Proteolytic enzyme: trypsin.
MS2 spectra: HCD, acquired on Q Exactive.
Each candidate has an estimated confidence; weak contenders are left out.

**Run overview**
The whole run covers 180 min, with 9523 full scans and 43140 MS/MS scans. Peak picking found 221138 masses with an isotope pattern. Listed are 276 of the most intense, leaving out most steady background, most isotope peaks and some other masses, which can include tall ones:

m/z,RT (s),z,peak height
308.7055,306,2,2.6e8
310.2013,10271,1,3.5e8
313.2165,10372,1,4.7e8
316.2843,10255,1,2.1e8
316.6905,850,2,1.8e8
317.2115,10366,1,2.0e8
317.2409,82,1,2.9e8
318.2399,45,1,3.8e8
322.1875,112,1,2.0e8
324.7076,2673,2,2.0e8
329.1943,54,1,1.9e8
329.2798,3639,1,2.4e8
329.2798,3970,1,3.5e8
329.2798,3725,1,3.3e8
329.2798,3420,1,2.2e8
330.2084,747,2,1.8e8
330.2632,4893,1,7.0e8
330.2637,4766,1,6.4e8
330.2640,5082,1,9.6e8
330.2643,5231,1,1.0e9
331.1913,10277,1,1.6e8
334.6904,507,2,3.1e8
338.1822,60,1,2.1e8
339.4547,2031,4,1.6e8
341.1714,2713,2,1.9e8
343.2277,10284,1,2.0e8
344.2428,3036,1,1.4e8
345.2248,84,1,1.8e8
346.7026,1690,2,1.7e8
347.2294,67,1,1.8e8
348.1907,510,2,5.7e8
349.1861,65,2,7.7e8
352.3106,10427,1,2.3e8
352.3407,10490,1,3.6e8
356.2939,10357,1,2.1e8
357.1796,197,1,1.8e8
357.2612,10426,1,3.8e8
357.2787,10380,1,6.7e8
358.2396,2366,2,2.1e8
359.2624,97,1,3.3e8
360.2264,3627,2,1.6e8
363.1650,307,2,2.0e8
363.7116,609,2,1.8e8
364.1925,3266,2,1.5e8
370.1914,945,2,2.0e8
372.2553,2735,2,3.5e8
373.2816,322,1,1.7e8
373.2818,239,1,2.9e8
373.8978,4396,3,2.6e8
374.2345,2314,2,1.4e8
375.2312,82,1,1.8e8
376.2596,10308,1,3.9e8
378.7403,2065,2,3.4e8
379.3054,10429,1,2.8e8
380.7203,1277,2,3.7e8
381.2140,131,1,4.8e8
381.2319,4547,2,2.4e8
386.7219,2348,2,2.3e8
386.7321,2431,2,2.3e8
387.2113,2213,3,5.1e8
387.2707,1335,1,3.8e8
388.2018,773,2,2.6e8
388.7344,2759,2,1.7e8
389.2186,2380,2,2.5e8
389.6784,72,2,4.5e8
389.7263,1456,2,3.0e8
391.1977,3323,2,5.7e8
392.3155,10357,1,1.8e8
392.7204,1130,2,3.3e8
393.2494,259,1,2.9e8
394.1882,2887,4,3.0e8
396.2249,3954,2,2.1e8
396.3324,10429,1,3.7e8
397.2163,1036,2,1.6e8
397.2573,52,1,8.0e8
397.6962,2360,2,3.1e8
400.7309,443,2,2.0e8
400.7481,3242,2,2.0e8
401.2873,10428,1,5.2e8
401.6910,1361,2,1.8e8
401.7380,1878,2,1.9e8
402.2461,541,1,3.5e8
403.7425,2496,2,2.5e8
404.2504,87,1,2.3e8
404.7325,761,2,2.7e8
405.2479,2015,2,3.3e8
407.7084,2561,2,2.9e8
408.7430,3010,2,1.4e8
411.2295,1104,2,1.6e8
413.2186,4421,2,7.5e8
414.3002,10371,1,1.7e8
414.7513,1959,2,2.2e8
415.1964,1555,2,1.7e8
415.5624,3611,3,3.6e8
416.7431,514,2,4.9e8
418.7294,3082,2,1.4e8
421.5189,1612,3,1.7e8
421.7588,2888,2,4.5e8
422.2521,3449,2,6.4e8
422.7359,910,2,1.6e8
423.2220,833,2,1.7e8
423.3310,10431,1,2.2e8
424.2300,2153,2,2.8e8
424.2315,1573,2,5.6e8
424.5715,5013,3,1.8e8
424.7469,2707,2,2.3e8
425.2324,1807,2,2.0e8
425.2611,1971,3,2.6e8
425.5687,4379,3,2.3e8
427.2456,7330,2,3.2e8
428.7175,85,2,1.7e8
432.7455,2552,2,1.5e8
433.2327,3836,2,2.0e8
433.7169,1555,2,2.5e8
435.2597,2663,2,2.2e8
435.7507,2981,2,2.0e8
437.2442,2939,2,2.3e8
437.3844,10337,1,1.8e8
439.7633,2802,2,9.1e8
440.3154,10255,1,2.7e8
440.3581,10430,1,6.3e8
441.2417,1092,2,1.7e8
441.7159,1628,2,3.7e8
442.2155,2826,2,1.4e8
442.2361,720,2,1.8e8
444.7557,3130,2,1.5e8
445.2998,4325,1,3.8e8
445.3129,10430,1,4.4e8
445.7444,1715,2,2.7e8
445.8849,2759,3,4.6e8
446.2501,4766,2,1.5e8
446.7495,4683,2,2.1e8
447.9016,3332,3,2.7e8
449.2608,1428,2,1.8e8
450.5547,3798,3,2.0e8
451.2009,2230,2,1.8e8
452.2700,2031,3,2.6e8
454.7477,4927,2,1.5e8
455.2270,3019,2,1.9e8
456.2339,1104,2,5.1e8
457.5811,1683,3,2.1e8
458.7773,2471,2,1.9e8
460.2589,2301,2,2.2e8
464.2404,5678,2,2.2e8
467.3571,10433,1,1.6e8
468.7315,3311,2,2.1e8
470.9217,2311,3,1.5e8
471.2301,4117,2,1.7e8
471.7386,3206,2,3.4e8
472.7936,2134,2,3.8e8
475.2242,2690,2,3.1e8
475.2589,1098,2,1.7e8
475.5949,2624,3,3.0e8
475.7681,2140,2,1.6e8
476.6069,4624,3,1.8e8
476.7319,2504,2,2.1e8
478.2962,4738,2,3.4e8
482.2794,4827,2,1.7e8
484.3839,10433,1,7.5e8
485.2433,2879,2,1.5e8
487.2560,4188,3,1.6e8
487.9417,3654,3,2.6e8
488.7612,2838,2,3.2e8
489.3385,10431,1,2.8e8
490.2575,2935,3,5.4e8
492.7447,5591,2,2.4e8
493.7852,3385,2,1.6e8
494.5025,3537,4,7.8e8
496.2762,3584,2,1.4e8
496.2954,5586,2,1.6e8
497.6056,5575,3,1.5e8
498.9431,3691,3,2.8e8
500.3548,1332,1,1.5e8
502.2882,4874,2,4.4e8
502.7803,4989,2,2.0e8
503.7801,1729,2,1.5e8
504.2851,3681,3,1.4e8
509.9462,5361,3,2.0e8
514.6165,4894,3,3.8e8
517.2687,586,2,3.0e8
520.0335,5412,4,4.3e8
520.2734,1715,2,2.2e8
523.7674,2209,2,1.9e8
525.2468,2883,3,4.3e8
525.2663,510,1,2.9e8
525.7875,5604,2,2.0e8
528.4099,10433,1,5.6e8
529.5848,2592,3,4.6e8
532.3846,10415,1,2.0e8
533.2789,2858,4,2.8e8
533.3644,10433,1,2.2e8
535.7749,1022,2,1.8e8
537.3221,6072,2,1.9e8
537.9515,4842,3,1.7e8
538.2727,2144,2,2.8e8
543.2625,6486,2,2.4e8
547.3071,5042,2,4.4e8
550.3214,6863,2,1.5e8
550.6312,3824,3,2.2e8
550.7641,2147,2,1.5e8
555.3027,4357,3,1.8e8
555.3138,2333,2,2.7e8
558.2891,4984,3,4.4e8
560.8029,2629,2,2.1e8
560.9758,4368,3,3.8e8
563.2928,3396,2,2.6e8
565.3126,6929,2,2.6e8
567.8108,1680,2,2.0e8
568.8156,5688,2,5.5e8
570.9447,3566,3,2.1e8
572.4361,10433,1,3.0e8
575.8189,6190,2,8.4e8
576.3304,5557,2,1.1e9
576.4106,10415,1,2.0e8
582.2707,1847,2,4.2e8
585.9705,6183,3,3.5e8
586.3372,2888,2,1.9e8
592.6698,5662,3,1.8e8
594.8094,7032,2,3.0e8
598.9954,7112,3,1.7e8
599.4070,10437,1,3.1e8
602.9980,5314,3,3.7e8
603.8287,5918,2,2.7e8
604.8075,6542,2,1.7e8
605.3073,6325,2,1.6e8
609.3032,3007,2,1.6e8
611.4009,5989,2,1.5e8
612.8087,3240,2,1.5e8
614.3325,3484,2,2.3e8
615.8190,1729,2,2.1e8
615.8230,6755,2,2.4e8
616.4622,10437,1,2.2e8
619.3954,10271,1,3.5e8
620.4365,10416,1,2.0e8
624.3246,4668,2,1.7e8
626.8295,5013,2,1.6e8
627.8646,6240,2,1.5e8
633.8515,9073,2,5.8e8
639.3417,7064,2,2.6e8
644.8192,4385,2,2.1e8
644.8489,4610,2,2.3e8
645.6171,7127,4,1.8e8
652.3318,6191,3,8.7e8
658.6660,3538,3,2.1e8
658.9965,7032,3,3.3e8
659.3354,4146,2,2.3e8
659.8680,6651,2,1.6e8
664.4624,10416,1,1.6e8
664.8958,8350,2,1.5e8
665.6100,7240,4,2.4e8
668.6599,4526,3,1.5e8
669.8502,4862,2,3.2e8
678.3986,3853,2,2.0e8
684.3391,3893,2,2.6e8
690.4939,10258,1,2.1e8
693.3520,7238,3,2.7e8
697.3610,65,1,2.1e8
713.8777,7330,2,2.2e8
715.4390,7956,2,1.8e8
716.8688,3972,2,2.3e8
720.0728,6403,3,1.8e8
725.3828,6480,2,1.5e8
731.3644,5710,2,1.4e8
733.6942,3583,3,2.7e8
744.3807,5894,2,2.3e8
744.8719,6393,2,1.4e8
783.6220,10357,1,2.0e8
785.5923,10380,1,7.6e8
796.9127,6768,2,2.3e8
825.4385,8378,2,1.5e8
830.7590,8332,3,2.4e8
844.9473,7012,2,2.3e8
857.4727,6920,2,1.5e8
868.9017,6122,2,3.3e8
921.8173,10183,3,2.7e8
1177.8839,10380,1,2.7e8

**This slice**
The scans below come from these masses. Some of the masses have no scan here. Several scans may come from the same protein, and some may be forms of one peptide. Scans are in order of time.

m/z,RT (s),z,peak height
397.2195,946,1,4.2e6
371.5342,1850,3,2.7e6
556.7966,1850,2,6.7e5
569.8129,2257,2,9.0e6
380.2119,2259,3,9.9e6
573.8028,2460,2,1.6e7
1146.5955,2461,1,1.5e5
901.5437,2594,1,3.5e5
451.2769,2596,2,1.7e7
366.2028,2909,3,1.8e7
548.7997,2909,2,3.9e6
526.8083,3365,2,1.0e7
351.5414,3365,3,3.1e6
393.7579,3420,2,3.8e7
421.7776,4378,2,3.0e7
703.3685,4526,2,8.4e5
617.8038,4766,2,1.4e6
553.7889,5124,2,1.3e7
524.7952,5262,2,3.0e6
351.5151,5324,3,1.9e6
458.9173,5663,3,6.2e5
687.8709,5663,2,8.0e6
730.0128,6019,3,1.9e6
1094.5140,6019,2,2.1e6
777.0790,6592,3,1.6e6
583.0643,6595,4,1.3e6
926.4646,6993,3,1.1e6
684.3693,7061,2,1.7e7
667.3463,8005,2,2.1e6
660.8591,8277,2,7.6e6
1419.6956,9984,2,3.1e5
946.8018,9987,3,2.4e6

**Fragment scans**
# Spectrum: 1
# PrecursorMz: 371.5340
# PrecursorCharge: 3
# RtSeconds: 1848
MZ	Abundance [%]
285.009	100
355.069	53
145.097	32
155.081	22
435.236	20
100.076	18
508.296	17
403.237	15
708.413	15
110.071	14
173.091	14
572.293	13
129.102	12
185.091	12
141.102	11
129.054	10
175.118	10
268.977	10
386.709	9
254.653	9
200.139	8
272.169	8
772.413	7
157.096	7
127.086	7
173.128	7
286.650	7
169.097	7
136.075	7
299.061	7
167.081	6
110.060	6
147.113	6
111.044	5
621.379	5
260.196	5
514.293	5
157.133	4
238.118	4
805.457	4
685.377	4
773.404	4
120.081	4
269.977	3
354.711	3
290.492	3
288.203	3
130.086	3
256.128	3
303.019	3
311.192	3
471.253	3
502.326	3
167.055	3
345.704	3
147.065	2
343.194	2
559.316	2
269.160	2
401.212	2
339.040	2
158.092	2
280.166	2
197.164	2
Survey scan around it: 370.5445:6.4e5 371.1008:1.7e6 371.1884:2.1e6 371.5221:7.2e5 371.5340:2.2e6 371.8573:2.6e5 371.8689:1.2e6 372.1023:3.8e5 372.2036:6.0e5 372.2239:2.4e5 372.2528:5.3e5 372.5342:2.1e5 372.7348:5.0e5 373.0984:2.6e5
Candidates:
1) ATAPSIHM[Oxidation]IR (prob. 99%)
Fragment annotation: [(110.071, "imm(H)"), (145.097, "a2"), (155.081, "b2-H2O"), (158.092, "y1-NH3"), (173.091, "b2"), (175.118, "y1"), (238.118, "int(APS-H2O)"), (254.653, "y4-CH4SO^2"), (256.128, "int(APS)"), (286.650, "y4^2"), (288.203, "y2"), (290.492, "y7^3"), (311.192, "y5-CH4SO^2"), (343.194, "y5^2"), (354.711, "y6-CH4SO^2"), (386.709, "y6^2"), (435.236, "y3"), (508.296, "y4-CH4SO"), (572.293, "y4"), (621.379, "y5-CH4SO"), (685.377, "y5"), (708.413, "y6-CH4SO"), (772.413, "y6")]

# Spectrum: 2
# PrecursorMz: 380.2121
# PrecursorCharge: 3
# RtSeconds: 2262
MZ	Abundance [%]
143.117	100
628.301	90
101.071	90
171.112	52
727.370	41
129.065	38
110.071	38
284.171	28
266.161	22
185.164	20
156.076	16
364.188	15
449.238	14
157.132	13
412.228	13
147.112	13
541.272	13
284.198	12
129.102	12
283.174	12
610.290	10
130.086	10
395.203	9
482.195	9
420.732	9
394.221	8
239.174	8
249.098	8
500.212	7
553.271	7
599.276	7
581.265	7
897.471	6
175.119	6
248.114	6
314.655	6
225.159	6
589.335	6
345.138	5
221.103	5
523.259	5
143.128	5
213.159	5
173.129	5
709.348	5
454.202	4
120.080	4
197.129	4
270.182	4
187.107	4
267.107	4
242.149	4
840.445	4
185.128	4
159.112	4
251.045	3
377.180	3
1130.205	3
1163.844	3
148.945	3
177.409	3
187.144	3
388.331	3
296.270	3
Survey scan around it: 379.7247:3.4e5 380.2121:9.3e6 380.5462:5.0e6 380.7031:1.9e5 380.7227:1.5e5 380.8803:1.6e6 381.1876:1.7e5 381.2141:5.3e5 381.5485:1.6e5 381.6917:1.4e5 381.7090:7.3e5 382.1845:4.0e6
Candidates:
1) GALGLVSEQHK (prob. 99%)
Fragment annotation: [(101.071, "a2"), (110.071, "imm(H)"), (129.065, "b2"), (129.102, "y1-H2O"), (130.086, "y1-NH3"), (143.117, "int(LG-CO)"), (147.112, "y1"), (157.132, "int(AL-CO)"), (159.112, "int(VS-CO)"), (171.112, "int(LG)"), (185.128, "int(AL)"), (185.164, "int(LV-CO)"), (187.107, "int(VS)"), (213.159, "int(LV)"), (242.149, "b3"), (266.161, "y2-H2O"), (270.182, "int(GLV)"), (284.171, "y2"), (284.198, "int(LGL)"), (314.655, "y5^2"), (345.138, "int(SEQ)"), (364.188, "y6^2"), (394.221, "y3-H2O"), (395.203, "y3-NH3"), (412.228, "y3"), (420.732, "y7^2"), (449.238, "y8^2"), (482.195, "int(SEQH)"), (523.259, "y4-H2O"), (541.272, "y4"), (610.290, "y5-H2O"), (628.301, "y5"), (727.370, "y6"), (840.445, "y7"), (897.471, "y8")]

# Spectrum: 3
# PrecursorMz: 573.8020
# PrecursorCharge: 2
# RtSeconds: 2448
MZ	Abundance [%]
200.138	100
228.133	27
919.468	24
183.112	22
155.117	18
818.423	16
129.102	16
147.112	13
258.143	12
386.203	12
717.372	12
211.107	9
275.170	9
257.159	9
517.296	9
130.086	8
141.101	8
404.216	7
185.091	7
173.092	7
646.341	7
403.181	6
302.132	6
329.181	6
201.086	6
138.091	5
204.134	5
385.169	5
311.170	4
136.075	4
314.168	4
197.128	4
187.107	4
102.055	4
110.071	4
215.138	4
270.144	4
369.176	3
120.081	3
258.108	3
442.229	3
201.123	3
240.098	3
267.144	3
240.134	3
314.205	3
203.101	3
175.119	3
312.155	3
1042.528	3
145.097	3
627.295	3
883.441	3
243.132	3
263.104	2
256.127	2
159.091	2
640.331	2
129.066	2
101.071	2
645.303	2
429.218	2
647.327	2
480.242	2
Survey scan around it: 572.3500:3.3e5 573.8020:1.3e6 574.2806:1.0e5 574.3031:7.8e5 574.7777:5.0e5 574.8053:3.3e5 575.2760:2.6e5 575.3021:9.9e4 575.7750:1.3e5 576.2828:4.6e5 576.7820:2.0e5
Candidates:
1) NLTTAEIEQK (prob. 99%)
Fragment annotation: [(101.071, "imm(Q)"), (102.055, "imm(E)"), (129.102, "y1-H2O"), (130.086, "y1-NH3"), (145.097, "int(TA-CO)"), (147.112, "y1"), (173.092, "int(TA)"), (185.091, "int(TT-H2O)"), (197.128, "int(LT-H2O)"), (200.138, "a2"), (201.086, "int(AE)"), (203.101, "int(TT)"), (211.107, "b2-NH3"), (215.138, "int(LT)"), (228.133, "b2"), (240.098, "int(EQ-H2O)"), (243.132, "int(EI)"), (257.159, "y2-H2O"), (258.108, "int(EQ)"), (258.143, "y2-NH3"), (275.170, "y2"), (302.132, "int(TAE)"), (311.170, "b3-H2O"), (312.155, "b3-NH3"), (314.168, "int(AEI)"), (329.181, "b3"), (386.203, "y3-H2O"), (403.181, "int(TTAE)"), (404.216, "y3"), (517.296, "y4"), (646.341, "y5"), (717.372, "y6"), (818.423, "y7"), (919.468, "y8")]

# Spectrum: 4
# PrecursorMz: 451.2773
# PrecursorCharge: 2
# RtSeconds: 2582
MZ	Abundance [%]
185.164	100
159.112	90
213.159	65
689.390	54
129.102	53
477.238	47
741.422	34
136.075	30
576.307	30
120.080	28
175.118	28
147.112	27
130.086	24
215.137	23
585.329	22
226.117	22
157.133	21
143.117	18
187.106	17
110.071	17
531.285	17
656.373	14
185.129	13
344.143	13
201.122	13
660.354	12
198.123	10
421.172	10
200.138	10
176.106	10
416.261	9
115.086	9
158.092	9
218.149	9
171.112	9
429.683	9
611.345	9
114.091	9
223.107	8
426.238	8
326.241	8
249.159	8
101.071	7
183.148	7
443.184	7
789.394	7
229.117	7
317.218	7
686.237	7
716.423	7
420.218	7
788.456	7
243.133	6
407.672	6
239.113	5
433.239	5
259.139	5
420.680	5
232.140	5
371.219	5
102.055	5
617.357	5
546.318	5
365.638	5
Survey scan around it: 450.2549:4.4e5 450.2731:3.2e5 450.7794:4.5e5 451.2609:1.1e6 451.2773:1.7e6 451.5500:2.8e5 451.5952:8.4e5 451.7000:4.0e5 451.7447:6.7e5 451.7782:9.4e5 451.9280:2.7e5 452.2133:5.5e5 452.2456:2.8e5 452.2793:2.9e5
Candidates:
1) IVLVGGSTR (prob. 95%)
Source protein: Heat shock protein 70 (DASC09_056250, A0AAV5QUU3, Saccharomycopsis crataegensis)
Fragment annotation: [(158.092, "y1-NH3"), (175.118, "y1"), (185.164, "a2"), (213.159, "b2"), (259.139, "y2-NH3"), (326.241, "b3"), (420.218, "y4"), (477.238, "y5"), (576.307, "y6"), (689.390, "y7"), (788.456, "y8")]

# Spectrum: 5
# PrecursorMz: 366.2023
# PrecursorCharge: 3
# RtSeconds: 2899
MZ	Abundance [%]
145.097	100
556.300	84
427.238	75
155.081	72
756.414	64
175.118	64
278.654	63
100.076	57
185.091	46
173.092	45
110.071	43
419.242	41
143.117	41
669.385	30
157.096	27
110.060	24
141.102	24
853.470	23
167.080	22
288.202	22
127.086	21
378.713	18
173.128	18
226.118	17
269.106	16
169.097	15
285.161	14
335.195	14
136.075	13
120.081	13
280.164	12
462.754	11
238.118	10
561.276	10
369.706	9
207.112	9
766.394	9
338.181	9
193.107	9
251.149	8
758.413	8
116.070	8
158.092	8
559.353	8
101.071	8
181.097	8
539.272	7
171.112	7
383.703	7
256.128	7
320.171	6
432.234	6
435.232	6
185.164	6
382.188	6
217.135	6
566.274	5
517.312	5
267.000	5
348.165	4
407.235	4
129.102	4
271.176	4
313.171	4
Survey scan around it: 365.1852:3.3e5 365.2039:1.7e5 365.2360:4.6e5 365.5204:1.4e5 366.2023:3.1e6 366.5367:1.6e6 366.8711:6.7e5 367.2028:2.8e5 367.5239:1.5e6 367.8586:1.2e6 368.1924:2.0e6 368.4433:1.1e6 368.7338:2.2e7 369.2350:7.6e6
Against scan 1, the neutral mass is about 16.00 Da lighter. Recurring here: that scan's b2, y1 and y2. Moved by the same mass, divided by the ion's charge: scan 1's y3 to 419.242, y4 to 556.300, y4^2 to 278.654, y5 to 669.385, y5^2 to 335.195.
Candidates:
1) ATAPSIHMIR (prob. 99%)
Fragment annotation: [(110.071, "imm(H)"), (141.102, "int(AP-CO)"), (145.097, "a2"), (155.081, "b2-H2O"), (157.096, "int(PS-CO)"), (158.092, "y1-NH3"), (167.080, "int(PS-H2O)"), (169.097, "int(AP)"), (173.092, "b2"), (175.118, "y1"), (185.091, "int(PS)"), (226.118, "b3-H2O"), (238.118, "int(APS-H2O)"), (251.149, "int(IH)"), (256.128, "int(APS)"), (269.106, "int(HM)"), (271.176, "y2-NH3"), (278.654, "y4^2"), (285.161, "y7^3"), (288.202, "y2"), (320.171, "int(SIH-H2O)"), (335.195, "y5^2"), (338.181, "int(SIH)"), (369.706, "y6-H2O^2"), (378.713, "y6^2"), (382.188, "int(IHM)"), (419.242, "y3"), (427.238, "y7^2"), (435.232, "int(PSIH)"), (462.754, "y8^2"), (539.272, "y4-NH3"), (556.300, "y4"), (566.274, "int(PSIHM)"), (669.385, "y5"), (756.414, "y6"), (853.470, "y7")]

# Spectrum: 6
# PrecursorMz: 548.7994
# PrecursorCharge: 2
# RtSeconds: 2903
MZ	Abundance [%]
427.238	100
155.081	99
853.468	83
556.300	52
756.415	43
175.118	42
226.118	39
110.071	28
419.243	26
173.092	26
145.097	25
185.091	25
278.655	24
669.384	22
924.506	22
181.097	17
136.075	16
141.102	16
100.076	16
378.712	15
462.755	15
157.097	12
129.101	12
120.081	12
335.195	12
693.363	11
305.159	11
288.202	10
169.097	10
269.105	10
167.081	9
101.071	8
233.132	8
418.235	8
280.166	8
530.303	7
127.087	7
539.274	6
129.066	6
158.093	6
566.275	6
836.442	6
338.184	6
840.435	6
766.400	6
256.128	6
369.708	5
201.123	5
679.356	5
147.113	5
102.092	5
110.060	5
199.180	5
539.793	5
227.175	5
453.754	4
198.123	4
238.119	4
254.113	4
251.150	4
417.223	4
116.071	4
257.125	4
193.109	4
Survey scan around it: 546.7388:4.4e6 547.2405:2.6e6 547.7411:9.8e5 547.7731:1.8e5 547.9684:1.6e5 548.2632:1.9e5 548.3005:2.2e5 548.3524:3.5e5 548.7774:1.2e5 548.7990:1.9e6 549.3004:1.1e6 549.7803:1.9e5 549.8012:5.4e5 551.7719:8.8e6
The same neutral mass as scan 5, in a different charge state and at about the same time. Shared peaks include scan 5's y4, y5, y5^2, y6, y6^2, y7, y7^2 and y8^2.
Candidates:
1) ATAPSIHMIR (prob. 99%)
Fragment annotation: [(110.071, "imm(H)"), (141.102, "int(AP-CO)"), (145.097, "a2"), (155.081, "b2-H2O"), (157.097, "int(PS-CO)"), (158.093, "y1-NH3"), (167.081, "int(PS-H2O)"), (169.097, "int(AP)"), (173.092, "b2"), (175.118, "y1"), (185.091, "int(PS)"), (201.123, "int(SI)"), (226.118, "b3-H2O"), (238.119, "int(APS-H2O)"), (251.150, "int(IH)"), (256.128, "int(APS)"), (269.105, "int(HM)"), (288.202, "y2"), (335.195, "y5^2"), (338.184, "int(SIH)"), (369.708, "y6-H2O^2"), (378.712, "y6^2"), (418.235, "y7-H2O^2"), (419.243, "y3"), (427.238, "y7^2"), (453.754, "y8-H2O^2"), (462.755, "y8^2"), (539.274, "y4-NH3"), (539.793, "precursor-H2O^2"), (556.300, "y4"), (566.275, "int(PSIHM)"), (669.384, "y5"), (679.356, "int(PSIHMI)"), (756.415, "y6"), (836.442, "y7-NH3"), (853.468, "y7"), (924.506, "y8")]
Another precursor seems to contribute: AGQFYINQR/2 at m/z 548.78, with b2 129.066, b3 257.125, y4 530.303, y5 693.363, y6 840.435

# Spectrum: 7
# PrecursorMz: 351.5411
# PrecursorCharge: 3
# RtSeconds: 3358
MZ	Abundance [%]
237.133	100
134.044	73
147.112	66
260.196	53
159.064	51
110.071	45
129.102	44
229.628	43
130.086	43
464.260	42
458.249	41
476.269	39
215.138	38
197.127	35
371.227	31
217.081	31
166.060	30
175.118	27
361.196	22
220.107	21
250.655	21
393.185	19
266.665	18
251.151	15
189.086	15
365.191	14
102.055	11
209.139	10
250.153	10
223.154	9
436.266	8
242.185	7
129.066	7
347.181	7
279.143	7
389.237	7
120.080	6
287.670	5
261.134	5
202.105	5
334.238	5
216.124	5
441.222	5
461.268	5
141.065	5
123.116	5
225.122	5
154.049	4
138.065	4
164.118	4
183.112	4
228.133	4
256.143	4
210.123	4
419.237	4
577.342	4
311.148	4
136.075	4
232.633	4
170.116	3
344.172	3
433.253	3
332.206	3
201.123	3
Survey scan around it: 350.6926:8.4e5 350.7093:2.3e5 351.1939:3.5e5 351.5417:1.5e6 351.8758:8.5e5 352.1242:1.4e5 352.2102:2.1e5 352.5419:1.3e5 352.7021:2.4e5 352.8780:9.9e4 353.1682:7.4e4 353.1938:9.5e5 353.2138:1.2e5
Candidates:
1) VHINISEIK (prob. 99%)
Fragment annotation: [(102.055, "imm(E)"), (110.071, "imm(H)"), (129.102, "y1-H2O"), (130.086, "y1-NH3"), (147.112, "y1"), (209.139, "a2"), (232.633, "b4^2"), (237.133, "b2"), (242.185, "y2-H2O"), (260.196, "y2"), (332.206, "b3-H2O"), (365.191, "int(HIN)"), (371.227, "y3-H2O"), (389.237, "y3"), (436.266, "a4"), (464.260, "b4"), (476.269, "y4"), (577.342, "b5")]

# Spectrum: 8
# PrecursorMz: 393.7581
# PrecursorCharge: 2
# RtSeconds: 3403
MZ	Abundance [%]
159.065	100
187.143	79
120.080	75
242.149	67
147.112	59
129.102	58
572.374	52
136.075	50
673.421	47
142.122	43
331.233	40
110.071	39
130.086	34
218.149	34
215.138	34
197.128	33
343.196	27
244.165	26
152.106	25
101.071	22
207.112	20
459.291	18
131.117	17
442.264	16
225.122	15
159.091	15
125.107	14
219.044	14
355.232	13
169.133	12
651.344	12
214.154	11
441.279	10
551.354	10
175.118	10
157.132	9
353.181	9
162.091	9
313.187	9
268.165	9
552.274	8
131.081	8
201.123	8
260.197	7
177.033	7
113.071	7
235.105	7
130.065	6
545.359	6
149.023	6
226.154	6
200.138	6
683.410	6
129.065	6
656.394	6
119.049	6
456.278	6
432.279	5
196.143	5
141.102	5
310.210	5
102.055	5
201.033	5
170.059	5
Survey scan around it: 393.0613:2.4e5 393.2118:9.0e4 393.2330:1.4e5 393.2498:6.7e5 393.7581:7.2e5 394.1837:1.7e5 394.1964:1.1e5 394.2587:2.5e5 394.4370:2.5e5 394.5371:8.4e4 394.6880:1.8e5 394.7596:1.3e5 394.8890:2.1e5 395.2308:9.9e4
Candidates:
1) QLLITAK (prob. 50%)
2) QIITAIK (prob. 10%)
The evidence is split between these peptides.
Fragment annotation (best match): [(101.071, "a1"), (129.102, "y1-H2O"), (130.086, "y1-NH3"), (147.112, "y1"), (200.138, "y2-H2O"), (201.123, "y2-NH3"), (214.154, "a2"), (218.149, "y2"), (225.122, "b2-NH3"), (242.149, "b2"), (355.232, "b3"), (432.279, "y4"), (545.359, "y5"), (551.354, "b5-H2O")]

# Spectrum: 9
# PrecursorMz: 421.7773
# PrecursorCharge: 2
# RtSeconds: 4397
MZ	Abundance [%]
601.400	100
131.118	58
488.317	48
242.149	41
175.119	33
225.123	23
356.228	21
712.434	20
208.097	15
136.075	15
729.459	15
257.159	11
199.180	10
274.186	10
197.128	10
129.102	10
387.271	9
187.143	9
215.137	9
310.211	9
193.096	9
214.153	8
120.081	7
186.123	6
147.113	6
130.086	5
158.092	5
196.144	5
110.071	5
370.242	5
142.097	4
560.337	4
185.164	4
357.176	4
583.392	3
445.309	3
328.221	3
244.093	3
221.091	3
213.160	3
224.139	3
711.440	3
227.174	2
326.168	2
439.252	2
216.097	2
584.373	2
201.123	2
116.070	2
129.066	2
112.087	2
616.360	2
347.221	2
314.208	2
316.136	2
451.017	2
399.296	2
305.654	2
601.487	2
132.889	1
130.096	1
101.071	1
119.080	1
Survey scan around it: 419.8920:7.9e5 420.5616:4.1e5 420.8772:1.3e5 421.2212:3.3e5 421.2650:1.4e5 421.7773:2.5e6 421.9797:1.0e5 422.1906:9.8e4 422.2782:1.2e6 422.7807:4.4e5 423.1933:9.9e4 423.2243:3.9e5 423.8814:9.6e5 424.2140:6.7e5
Candidates:
1) LQITLVR (prob. 98%)
Fragment annotation: [(101.071, "imm(Q)"), (112.087, "imm(R-NH3)"), (158.092, "y1-NH3"), (175.119, "y1"), (185.164, "int(LV-CO)"), (187.143, "int(IT-CO)"), (197.128, "int(IT-H2O)"), (213.160, "int(LV)"), (214.153, "a2"), (215.137, "int(IT)"), (224.139, "b2-H2O"), (225.123, "b2-NH3"), (242.149, "b2"), (257.159, "y2-NH3"), (274.186, "y2"), (310.211, "int(ITL-H2O)"), (314.208, "int(TLV)"), (328.221, "int(ITL)"), (356.228, "y6-H2O^2"), (370.242, "y3-NH3"), (387.271, "y3"), (439.252, "b4-NH3"), (488.317, "y4"), (583.392, "y5-H2O"), (584.373, "y5-NH3"), (601.400, "y5"), (712.434, "y6-NH3"), (729.459, "y6")]

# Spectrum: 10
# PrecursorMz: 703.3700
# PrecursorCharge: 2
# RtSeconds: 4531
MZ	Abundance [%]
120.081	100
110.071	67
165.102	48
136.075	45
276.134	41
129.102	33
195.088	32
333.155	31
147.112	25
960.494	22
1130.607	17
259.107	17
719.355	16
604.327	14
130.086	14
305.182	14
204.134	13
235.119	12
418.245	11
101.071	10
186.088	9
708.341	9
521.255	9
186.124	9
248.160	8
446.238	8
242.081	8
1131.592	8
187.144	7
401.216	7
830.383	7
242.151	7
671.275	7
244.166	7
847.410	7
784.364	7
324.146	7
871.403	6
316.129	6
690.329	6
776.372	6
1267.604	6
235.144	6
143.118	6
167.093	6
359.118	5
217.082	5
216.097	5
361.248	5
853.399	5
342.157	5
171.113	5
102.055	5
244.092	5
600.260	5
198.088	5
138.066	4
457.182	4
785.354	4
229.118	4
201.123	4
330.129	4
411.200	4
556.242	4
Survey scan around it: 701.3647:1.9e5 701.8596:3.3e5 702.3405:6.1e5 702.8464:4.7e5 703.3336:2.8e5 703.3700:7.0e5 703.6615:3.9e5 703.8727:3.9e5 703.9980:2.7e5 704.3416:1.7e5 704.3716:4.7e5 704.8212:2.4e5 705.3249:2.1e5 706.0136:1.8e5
Candidates:
1) FQGIIQN[Deamidated]GGEITK (prob. 99%)
Fragment annotation: [(101.071, "imm(Q)"), (102.055, "imm(E)"), (120.081, "imm(F)"), (129.102, "y1-H2O"), (130.086, "y1-NH3"), (143.118, "int(GI-CO)"), (147.112, "y1"), (171.113, "int(GI)"), (186.088, "int(QG)"), (216.097, "int(QN[Deamidated]-CO)"), (242.151, "int(IQ)"), (244.092, "int(QN[Deamidated])"), (248.160, "y2"), (259.107, "b2-NH3"), (276.134, "b2"), (316.129, "b3-NH3"), (333.155, "b3"), (359.118, "int(N[Deamidated]GGE)"), (361.248, "y3"), (418.245, "a4"), (446.238, "b4"), (604.327, "y6"), (719.355, "y7"), (830.383, "y8-NH3"), (847.410, "y8"), (960.494, "y9"), (1130.607, "y11")]

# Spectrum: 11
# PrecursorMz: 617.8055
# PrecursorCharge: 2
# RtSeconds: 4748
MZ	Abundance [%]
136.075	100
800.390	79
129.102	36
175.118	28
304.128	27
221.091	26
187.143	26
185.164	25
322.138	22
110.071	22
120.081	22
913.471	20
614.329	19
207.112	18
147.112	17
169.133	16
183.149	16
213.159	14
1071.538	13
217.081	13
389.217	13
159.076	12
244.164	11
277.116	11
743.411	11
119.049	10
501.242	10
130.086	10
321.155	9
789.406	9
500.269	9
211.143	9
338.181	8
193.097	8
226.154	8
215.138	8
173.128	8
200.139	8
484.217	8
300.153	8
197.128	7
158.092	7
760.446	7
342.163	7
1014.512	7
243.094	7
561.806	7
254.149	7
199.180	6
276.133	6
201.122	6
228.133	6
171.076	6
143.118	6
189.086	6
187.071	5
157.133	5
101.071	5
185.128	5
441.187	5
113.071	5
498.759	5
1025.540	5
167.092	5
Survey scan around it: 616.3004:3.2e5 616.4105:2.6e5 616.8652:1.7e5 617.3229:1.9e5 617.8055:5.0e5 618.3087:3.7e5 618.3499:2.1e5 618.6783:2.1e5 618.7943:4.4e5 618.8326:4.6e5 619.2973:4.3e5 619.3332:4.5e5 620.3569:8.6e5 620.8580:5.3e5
Candidates:
1) YGTIGEIYYR (prob. 99%)
Fragment annotation: [(136.075, "imm(Y)"), (158.092, "y1-NH3"), (159.076, "int(GT)"), (175.118, "y1"), (187.071, "int(GE)"), (187.143, "int(TI-CO)"), (193.097, "a2"), (197.128, "int(TI-H2O)"), (215.138, "int(TI)"), (221.091, "b2"), (300.153, "int(IGE)"), (304.128, "b3-H2O"), (321.155, "y2-NH3"), (322.138, "b3"), (338.181, "y2"), (484.217, "y3-NH3"), (498.759, "y8-H2O^2"), (501.242, "y3"), (614.329, "y4"), (800.390, "y6"), (913.471, "y7"), (1014.512, "y8"), (1071.538, "y9")]

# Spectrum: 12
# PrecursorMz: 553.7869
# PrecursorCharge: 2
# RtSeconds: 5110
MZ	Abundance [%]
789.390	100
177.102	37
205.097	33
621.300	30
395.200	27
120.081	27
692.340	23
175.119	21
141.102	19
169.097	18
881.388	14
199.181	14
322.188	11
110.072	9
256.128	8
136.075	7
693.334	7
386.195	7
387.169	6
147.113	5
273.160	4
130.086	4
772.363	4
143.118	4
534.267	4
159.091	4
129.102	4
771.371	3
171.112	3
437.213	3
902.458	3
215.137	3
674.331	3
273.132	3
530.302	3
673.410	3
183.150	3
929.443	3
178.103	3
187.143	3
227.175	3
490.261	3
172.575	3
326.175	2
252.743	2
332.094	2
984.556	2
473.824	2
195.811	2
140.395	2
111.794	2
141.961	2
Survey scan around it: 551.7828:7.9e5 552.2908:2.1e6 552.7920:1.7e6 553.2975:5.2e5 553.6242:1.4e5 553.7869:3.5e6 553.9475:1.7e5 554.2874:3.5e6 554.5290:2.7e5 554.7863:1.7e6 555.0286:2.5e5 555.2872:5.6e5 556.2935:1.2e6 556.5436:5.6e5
Candidates:
1) GFIPASMVER (prob. 99%)
Fragment annotation: [(120.081, "imm(F)"), (141.102, "int(PA-CO)"), (169.097, "int(PA)"), (175.119, "y1"), (177.102, "a2"), (178.103, "a2 isotope"), (205.097, "b2"), (256.128, "int(PAS)"), (386.195, "y7-H2O^2"), (387.169, "int(PASM)"), (395.200, "y7^2"), (534.267, "y4"), (621.300, "y5"), (674.331, "y6-H2O"), (692.340, "y6"), (772.363, "y7-NH3"), (789.390, "y7")]

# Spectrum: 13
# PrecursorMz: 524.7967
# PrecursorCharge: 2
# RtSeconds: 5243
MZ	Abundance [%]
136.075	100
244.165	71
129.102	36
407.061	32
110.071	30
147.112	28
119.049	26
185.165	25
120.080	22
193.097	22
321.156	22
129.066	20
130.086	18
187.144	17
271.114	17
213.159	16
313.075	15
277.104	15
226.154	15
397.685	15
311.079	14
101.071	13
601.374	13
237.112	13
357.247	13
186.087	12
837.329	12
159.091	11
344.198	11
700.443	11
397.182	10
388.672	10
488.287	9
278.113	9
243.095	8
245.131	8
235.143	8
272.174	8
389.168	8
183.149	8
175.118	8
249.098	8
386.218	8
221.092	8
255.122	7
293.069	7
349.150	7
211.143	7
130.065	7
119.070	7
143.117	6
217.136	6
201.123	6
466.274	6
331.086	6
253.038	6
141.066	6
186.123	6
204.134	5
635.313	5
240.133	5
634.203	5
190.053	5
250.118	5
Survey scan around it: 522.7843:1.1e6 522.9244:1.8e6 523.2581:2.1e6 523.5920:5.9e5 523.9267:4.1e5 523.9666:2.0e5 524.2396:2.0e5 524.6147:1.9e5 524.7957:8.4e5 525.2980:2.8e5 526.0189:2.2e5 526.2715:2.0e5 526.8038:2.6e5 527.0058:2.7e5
Candidates:
1) AGGYVIMLPK (prob. 99%)
Fragment annotation: [(101.071, "a2"), (129.066, "b2"), (129.102, "y1-H2O"), (130.086, "y1-NH3"), (136.075, "imm(Y)"), (147.112, "y1"), (186.087, "b3"), (226.154, "y2-H2O"), (244.165, "y2"), (278.113, "int(GGY)"), (321.156, "a4"), (344.198, "int(VIM)"), (349.150, "b4"), (357.247, "y3"), (488.287, "y4"), (601.374, "y5"), (700.443, "y6")]

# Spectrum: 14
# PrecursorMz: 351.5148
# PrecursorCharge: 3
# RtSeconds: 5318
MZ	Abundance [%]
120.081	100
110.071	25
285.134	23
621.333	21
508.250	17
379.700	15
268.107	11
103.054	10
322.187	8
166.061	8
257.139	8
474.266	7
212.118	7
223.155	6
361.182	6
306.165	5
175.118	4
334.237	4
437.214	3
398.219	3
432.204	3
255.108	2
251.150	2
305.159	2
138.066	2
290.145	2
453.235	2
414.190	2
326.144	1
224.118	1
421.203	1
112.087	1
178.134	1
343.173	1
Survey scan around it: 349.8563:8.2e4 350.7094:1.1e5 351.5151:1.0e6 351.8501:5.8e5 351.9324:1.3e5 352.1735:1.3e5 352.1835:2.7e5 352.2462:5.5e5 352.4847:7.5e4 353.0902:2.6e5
Candidates:
1) FFHIADRF (prob. 99%)
Fragment annotation: [(110.071, "imm(H)"), (112.087, "imm(R-NH3)"), (120.081, "imm(F)"), (223.155, "int(HI-CO)"), (251.150, "int(HI)"), (257.139, "int(FH-CO)"), (285.134, "int(FH)"), (305.159, "y2-NH3"), (322.187, "y2"), (343.173, "int(ADR)"), (379.700, "y6^2"), (398.219, "int(FHI)"), (414.190, "b3-H2O"), (432.204, "b3"), (437.214, "y3"), (453.235, "y7^2"), (508.250, "y4"), (621.333, "y5")]

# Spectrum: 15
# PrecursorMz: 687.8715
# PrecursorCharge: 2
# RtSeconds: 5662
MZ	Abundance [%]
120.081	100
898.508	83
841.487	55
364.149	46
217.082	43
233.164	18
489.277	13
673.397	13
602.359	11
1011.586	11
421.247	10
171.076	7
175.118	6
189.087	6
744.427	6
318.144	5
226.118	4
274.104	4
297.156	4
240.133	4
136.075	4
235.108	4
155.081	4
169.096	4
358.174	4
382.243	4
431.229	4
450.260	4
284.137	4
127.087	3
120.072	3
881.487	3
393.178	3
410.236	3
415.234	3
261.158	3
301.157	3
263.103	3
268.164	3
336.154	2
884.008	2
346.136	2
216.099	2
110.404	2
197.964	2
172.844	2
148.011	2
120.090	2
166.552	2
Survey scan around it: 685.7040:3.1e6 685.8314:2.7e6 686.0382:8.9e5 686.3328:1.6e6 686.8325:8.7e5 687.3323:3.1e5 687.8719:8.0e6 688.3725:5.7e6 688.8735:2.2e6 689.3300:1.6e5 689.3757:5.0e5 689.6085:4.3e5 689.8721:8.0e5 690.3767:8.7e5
Candidates:
1) TDFIGPAAISQVR (prob. 99%)
Fragment annotation: [(120.081, "imm(F)"), (127.087, "int(GP-CO)"), (155.081, "int(GP)"), (169.096, "int(PA)"), (175.118, "y1"), (189.087, "a2"), (216.099, "int(SQ)"), (217.082, "b2"), (226.118, "int(GPA)"), (233.164, "int(FI-CO)"), (235.108, "int(DF-CO)"), (240.133, "int(PAA)"), (261.158, "int(FI)"), (263.103, "int(DF)"), (268.164, "int(IGP)"), (297.156, "int(GPAA)"), (336.154, "a3"), (346.136, "b3-H2O"), (364.149, "b3"), (415.234, "int(FIGP)"), (421.247, "y8^2"), (489.277, "y4"), (602.359, "y5"), (673.397, "y6"), (744.427, "y7"), (841.487, "y8"), (881.487, "y9-NH3"), (898.508, "y9"), (1011.586, "y10")]

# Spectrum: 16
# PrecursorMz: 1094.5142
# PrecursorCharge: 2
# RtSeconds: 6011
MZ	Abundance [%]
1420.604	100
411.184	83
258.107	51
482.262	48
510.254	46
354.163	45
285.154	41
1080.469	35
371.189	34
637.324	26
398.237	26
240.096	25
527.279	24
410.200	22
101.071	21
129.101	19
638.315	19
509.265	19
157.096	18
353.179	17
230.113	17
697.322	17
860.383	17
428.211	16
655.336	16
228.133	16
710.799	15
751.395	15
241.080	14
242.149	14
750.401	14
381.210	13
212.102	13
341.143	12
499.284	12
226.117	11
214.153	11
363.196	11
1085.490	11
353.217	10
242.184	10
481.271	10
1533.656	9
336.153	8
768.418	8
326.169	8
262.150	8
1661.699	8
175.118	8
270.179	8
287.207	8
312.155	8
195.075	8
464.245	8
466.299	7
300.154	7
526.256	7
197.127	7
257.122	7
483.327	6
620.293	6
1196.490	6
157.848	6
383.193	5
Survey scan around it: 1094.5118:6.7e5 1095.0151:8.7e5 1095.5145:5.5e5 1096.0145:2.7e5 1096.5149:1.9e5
Candidates:
1) QELGVQIPQDGYYGNYTSR (prob. 99%)
Fragment annotation: [(101.071, "a1"), (129.101, "int(GV-CO)"), (157.096, "int(GV)"), (175.118, "y1"), (214.153, "int(QI-CO)"), (226.117, "int(PQ)"), (228.133, "int(VQ)"), (230.113, "a2"), (240.096, "b2-H2O"), (241.080, "b2-NH3"), (242.149, "int(QI)"), (258.107, "b2"), (262.150, "y2"), (270.179, "int(LGV)"), (285.154, "int(GVQ)"), (300.154, "int(ELG)"), (341.143, "int(PQD)"), (353.179, "b3-H2O"), (354.163, "b3-NH3"), (363.196, "y3"), (371.189, "b3"), (398.237, "int(LGVQ)"), (410.200, "b4-H2O"), (411.184, "b4-NH3"), (428.211, "b4"), (499.284, "a5"), (509.265, "b5-H2O"), (510.254, "b5-NH3"), (526.256, "y4"), (527.279, "b5"), (637.324, "b6-H2O"), (638.315, "b6-NH3"), (655.336, "b6"), (697.322, "y6"), (710.799, "y12^2"), (751.395, "b7-NH3"), (768.418, "b7"), (860.383, "y7"), (1080.469, "y9"), (1420.604, "y12")]

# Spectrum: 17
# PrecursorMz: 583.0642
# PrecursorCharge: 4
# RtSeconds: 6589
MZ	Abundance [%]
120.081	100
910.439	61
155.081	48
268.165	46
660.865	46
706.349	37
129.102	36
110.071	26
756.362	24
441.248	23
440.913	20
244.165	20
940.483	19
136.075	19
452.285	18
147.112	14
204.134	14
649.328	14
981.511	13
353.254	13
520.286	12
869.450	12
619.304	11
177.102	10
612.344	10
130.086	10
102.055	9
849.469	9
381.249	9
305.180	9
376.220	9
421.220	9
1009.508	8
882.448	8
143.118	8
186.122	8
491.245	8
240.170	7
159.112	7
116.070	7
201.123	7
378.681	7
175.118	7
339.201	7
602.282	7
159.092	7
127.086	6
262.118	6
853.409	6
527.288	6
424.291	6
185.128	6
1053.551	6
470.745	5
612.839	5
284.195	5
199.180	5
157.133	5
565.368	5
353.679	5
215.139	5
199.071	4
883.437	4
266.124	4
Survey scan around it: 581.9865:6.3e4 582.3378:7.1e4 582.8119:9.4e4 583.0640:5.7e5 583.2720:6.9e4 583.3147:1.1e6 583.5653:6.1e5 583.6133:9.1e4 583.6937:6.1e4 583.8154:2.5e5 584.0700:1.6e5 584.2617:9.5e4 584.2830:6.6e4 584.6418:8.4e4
Candidates:
1) RTYVEGFGVPGLIAIHQDATGK (prob. 99%)
Fragment annotation: [(102.055, "imm(E)"), (110.071, "imm(H)"), (120.081, "imm(F)"), (127.086, "int(PG-CO)"), (129.102, "y1-H2O"), (130.086, "y1-NH3"), (136.075, "imm(Y)"), (147.112, "y1"), (155.081, "int(PG)"), (157.133, "int(IA-CO)"), (185.128, "int(IA)"), (186.122, "y2-H2O"), (204.134, "y2"), (262.118, "int(GFG)"), (266.124, "int(HQ)"), (268.165, "int(PGL)"), (284.195, "int(GLI)"), (305.180, "y3"), (353.679, "b6^2"), (376.220, "y4"), (378.681, "y7^2"), (381.249, "int(PGLI)"), (421.220, "b3"), (440.913, "y13^3"), (441.248, "y13^3 isotope"), (452.285, "int(PGLIA)"), (470.745, "y9^2"), (491.245, "y5"), (520.286, "b4"), (527.288, "y10^2"), (565.368, "int(PGLIAI)"), (602.282, "y6-NH3"), (612.344, "y12^2"), (619.304, "y6"), (649.328, "b5"), (660.865, "y13^2"), (706.349, "b6"), (756.362, "y7"), (869.450, "y8"), (882.448, "a8"), (910.439, "b8"), (940.483, "y9"), (981.511, "a9"), (1009.508, "b9")]

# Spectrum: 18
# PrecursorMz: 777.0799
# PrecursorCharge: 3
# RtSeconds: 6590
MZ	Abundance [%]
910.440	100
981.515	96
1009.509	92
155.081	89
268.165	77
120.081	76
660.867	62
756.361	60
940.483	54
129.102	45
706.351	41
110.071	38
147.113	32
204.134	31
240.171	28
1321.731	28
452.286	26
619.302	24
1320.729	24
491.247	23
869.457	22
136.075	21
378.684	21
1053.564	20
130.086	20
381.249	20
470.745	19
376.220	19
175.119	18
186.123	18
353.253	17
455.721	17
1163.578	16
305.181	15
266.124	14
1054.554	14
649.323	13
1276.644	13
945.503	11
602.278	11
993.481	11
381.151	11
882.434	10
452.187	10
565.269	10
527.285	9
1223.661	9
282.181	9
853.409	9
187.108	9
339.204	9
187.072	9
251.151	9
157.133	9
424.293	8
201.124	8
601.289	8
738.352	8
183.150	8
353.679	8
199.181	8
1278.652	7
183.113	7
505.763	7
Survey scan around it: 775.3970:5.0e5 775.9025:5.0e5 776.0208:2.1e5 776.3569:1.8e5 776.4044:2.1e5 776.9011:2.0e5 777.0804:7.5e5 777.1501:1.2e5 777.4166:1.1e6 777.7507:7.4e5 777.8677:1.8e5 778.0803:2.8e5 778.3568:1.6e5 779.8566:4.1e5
The same neutral mass as scan 17, in a different charge state and at about the same time. The peaks in common include that scan's y6, y7, y7^2, y8, y9, y9^2, y10^2 and y13^2.
Candidates:
1) RTYVEGFGVPGLIAIHQDATGK (prob. 99%)
Fragment annotation: [(110.071, "imm(H)"), (120.081, "imm(F)"), (129.102, "y1-H2O"), (130.086, "y1-NH3"), (136.075, "imm(Y)"), (147.113, "y1"), (155.081, "int(PG)"), (186.123, "y2-H2O"), (187.072, "int(EG)"), (187.108, "y2-NH3"), (204.134, "y2"), (251.151, "int(IH)"), (266.124, "int(HQ)"), (268.165, "int(PGL)"), (305.181, "y3"), (353.679, "b6^2"), (376.220, "y4"), (378.684, "y7^2"), (381.151, "int(HQD)"), (381.249, "int(PGLI)"), (452.187, "int(HQDA)"), (452.286, "int(PGLIA)"), (455.721, "b8^2"), (470.745, "y9^2"), (491.247, "y5"), (527.285, "y10^2"), (601.289, "y6-H2O"), (602.278, "y6-NH3"), (619.302, "y6"), (649.323, "b5"), (660.867, "y13^2"), (706.351, "b6"), (738.352, "y7-H2O"), (756.361, "y7"), (853.409, "b7"), (869.457, "y8"), (910.440, "b8"), (940.483, "y9"), (981.515, "a9"), (1009.509, "b9"), (1053.564, "y10"), (1054.554, "b20-H2O^2"), (1163.578, "b11"), (1223.661, "y12"), (1320.729, "y13"), (1321.731, "y13 isotope")]

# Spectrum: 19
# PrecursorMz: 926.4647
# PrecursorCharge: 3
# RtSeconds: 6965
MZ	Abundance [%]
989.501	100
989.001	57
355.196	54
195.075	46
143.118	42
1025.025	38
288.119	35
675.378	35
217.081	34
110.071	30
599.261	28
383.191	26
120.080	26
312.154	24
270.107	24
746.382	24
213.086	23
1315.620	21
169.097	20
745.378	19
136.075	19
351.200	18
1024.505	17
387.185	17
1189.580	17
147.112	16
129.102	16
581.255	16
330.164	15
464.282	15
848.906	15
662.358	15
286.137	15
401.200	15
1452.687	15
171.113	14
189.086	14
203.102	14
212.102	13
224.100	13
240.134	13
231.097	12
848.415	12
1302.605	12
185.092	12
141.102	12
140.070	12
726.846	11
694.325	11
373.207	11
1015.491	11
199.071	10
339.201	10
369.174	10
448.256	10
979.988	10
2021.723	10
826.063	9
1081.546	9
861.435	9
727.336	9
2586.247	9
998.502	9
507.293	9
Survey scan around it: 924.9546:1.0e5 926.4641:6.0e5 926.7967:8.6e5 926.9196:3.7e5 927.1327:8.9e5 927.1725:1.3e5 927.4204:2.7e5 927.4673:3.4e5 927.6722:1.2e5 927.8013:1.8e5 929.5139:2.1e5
Candidates:
1) ETGIDTLAPALGSVHGPYHGEPNLGFK (prob. 99%)
Fragment annotation: [(110.071, "imm(H)"), (120.080, "imm(F)"), (129.102, "y1-H2O"), (136.075, "imm(Y)"), (147.112, "y1"), (203.102, "a2"), (213.086, "b2-H2O"), (231.097, "b2"), (240.134, "int(APA)"), (270.107, "b3-H2O"), (286.137, "int(GID)"), (288.119, "b3"), (312.154, "int(IDT-H2O)"), (330.164, "int(IDT)"), (339.201, "int(PALG)"), (351.200, "y3"), (373.207, "a4"), (383.191, "b4-H2O"), (387.185, "int(TGID)"), (401.200, "b4"), (464.282, "y4"), (599.261, "b6-H2O"), (675.378, "y6"), (726.846, "y13^2"), (848.415, "y16^2"), (861.435, "y8"), (979.988, "y19-H2O^2"), (989.001, "y19^2"), (989.501, "y19^2 isotope"), (998.502, "y9"), (1015.491, "y20-H2O^2"), (1024.505, "y20^2"), (1315.620, "y12"), (1452.687, "y13")]

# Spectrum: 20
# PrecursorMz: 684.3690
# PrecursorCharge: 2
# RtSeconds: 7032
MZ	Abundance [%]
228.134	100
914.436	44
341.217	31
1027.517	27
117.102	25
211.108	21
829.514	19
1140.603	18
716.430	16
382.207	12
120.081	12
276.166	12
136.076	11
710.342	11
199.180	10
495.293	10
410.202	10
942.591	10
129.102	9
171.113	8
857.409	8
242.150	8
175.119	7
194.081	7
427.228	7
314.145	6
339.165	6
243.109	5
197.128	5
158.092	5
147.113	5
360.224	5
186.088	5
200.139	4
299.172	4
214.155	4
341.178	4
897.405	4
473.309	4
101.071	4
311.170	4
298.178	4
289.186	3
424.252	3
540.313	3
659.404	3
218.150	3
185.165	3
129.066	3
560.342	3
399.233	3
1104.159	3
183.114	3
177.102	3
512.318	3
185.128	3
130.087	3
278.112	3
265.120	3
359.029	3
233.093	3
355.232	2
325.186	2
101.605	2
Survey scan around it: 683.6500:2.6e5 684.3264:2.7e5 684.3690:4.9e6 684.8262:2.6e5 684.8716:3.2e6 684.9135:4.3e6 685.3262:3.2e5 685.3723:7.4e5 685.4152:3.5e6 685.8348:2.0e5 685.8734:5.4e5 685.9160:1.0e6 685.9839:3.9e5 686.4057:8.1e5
Candidates:
1) VQLIGFGTFETR (prob. 99%)
Fragment annotation: [(101.071, "imm(Q)"), (120.081, "imm(F)"), (158.092, "y1-NH3"), (175.119, "y1"), (200.139, "a2"), (211.108, "b2-NH3"), (228.134, "b2"), (276.166, "y2"), (341.217, "b3"), (355.232, "int(QLI)"), (710.342, "y6"), (857.409, "y7"), (897.405, "y8-NH3"), (914.436, "y8"), (1027.517, "y9"), (1140.603, "y10")]
Another precursor seems to contribute: LGANAILGVSLAAAK/2 at m/z 684.91, with y1 147.113, b2 171.113, y2 218.150, b3 242.150, y3 289.186, y4 360.224, b5 427.228, y5 473.309, b6 540.313, y6 560.342, y7 659.404, y8 716.430, y9 829.514, y10 942.591

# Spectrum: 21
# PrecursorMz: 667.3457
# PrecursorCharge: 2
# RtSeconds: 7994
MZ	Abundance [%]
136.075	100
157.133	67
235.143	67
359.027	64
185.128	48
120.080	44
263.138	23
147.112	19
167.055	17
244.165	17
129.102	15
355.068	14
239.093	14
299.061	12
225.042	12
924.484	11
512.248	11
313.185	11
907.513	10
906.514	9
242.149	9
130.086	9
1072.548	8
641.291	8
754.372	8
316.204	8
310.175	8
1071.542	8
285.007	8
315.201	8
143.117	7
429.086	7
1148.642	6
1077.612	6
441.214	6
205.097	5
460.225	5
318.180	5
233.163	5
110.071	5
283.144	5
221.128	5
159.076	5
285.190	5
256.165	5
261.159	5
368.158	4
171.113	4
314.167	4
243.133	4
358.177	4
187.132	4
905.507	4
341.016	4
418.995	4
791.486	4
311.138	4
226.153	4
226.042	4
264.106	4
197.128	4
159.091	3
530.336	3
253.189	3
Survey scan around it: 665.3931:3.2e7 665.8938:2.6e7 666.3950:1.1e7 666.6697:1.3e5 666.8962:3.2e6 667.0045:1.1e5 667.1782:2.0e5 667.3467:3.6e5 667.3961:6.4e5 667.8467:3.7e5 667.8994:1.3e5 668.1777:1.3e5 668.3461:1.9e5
Candidates:
1) VYFGLIEAMYK (prob. 99%)
Fragment annotation: [(120.080, "imm(F)"), (129.102, "y1-H2O"), (130.086, "y1-NH3"), (136.075, "imm(Y)"), (147.112, "y1"), (235.143, "a2"), (263.138, "b2"), (310.175, "y2"), (314.167, "int(IEA)"), (318.180, "int(FGL)"), (368.158, "int(YFG)"), (441.214, "y3"), (512.248, "y4"), (641.291, "y5"), (754.372, "y6"), (924.484, "y8"), (1071.542, "y9"), (1072.548, "y9 isotope")]

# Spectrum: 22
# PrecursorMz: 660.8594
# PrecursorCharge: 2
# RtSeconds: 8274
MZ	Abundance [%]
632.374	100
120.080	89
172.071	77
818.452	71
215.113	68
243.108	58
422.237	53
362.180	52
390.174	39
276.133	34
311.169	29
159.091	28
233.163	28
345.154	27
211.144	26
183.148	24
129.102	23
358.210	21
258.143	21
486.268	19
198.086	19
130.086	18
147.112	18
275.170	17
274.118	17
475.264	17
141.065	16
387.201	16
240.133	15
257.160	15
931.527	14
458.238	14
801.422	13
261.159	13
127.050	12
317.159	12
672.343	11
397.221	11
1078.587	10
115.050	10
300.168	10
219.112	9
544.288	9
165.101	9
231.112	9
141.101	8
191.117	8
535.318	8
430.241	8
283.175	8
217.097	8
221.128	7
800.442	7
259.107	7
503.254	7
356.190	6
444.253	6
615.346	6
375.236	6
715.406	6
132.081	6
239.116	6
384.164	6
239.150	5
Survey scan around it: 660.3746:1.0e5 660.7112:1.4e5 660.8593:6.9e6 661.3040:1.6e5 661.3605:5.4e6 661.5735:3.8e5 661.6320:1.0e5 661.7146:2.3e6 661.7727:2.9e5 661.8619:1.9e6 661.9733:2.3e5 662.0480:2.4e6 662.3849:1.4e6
Candidates:
1) GGGAFIWPIFQK (prob. 99%)
Fragment annotation: [(115.050, "b2"), (120.080, "imm(F)"), (129.102, "y1-H2O"), (130.086, "y1-NH3"), (147.112, "y1"), (159.091, "imm(W)"), (172.071, "b3"), (183.148, "int(PI-CO)"), (191.117, "int(AF-CO)"), (211.144, "int(PI)"), (215.113, "a4"), (219.112, "int(AF)"), (233.163, "int(FI-CO)"), (243.108, "b4"), (257.160, "y2-H2O"), (258.143, "y2-NH3"), (261.159, "int(FI)"), (275.170, "y2"), (276.133, "int(FQ)"), (300.168, "int(IW)"), (358.210, "int(PIF)"), (362.180, "a5"), (390.174, "b5"), (397.221, "int(IWP)"), (422.237, "y3"), (475.264, "a6"), (486.268, "int(PIFQ)"), (503.254, "b6"), (535.318, "y4"), (544.288, "int(FIWP)"), (615.346, "y5-NH3"), (632.374, "y5"), (801.422, "y6-NH3"), (818.452, "y6"), (931.527, "y7")]

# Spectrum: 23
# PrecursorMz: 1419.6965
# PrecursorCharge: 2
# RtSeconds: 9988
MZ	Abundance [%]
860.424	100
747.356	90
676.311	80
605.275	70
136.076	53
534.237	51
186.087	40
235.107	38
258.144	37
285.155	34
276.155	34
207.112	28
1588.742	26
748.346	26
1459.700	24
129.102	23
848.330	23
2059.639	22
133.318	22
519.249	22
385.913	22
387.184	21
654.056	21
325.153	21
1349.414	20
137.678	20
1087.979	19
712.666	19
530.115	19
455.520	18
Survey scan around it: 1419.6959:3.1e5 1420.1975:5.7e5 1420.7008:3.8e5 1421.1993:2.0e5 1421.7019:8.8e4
Candidates:
1) YAVGQYNINNLEWTQAILAAAEEEK (prob. 90%)
Fragment annotation: [(129.102, "y1-H2O"), (136.076, "imm(Y)"), (186.087, "int(GQ)"), (207.112, "a2"), (235.107, "b2"), (258.144, "y2-H2O"), (276.155, "y2"), (285.155, "int(VGQ)"), (387.184, "y3-H2O"), (519.249, "b5"), (534.237, "y4"), (605.275, "y5"), (676.311, "y6"), (747.356, "y7"), (860.424, "y8")]

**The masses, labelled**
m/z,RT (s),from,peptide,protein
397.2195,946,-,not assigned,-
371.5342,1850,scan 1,ATAPSIHM[Oxidation]IR,-
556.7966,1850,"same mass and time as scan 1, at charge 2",ATAPSIHM[Oxidation]IR,-
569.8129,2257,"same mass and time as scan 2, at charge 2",GALGLVSEQHK,-
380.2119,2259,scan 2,GALGLVSEQHK,-
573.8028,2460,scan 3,NLTTAEIEQK,-
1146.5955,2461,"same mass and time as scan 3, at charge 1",NLTTAEIEQK,-
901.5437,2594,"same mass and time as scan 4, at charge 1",IVLVGGSTR,Heat shock protein 70 (A0AAV5QUU3)
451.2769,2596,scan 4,IVLVGGSTR,Heat shock protein 70 (A0AAV5QUU3)
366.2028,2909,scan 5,ATAPSIHMIR,-
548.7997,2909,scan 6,ATAPSIHMIR,-
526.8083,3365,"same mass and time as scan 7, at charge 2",VHINISEIK,-
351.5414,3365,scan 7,VHINISEIK,-
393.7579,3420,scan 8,QLLITAK (only a guess),-
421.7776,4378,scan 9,LQITLVR,-
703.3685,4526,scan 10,FQGIIQN[Deamidated]GGEITK,-
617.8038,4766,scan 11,YGTIGEIYYR,-
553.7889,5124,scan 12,GFIPASMVER,-
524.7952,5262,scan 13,AGGYVIMLPK,-
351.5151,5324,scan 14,FFHIADRF,-
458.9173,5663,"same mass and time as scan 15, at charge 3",TDFIGPAAISQVR,-
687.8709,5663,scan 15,TDFIGPAAISQVR,-
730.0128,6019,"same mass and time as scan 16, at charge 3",QELGVQIPQDGYYGNYTSR,-
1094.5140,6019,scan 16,QELGVQIPQDGYYGNYTSR,-
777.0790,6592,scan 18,RTYVEGFGVPGLIAIHQDATGK,-
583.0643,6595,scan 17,RTYVEGFGVPGLIAIHQDATGK,-
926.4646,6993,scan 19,ETGIDTLAPALGSVHGPYHGEPNLGFK,-
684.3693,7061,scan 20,VQLIGFGTFETR,-
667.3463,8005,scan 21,VYFGLIEAMYK,-
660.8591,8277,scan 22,GGGAFIWPIFQK,-
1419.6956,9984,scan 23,YAVGQYNINNLEWTQAILAAAEEEK,-
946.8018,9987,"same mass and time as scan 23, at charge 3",YAVGQYNINNLEWTQAILAAAEEEK,-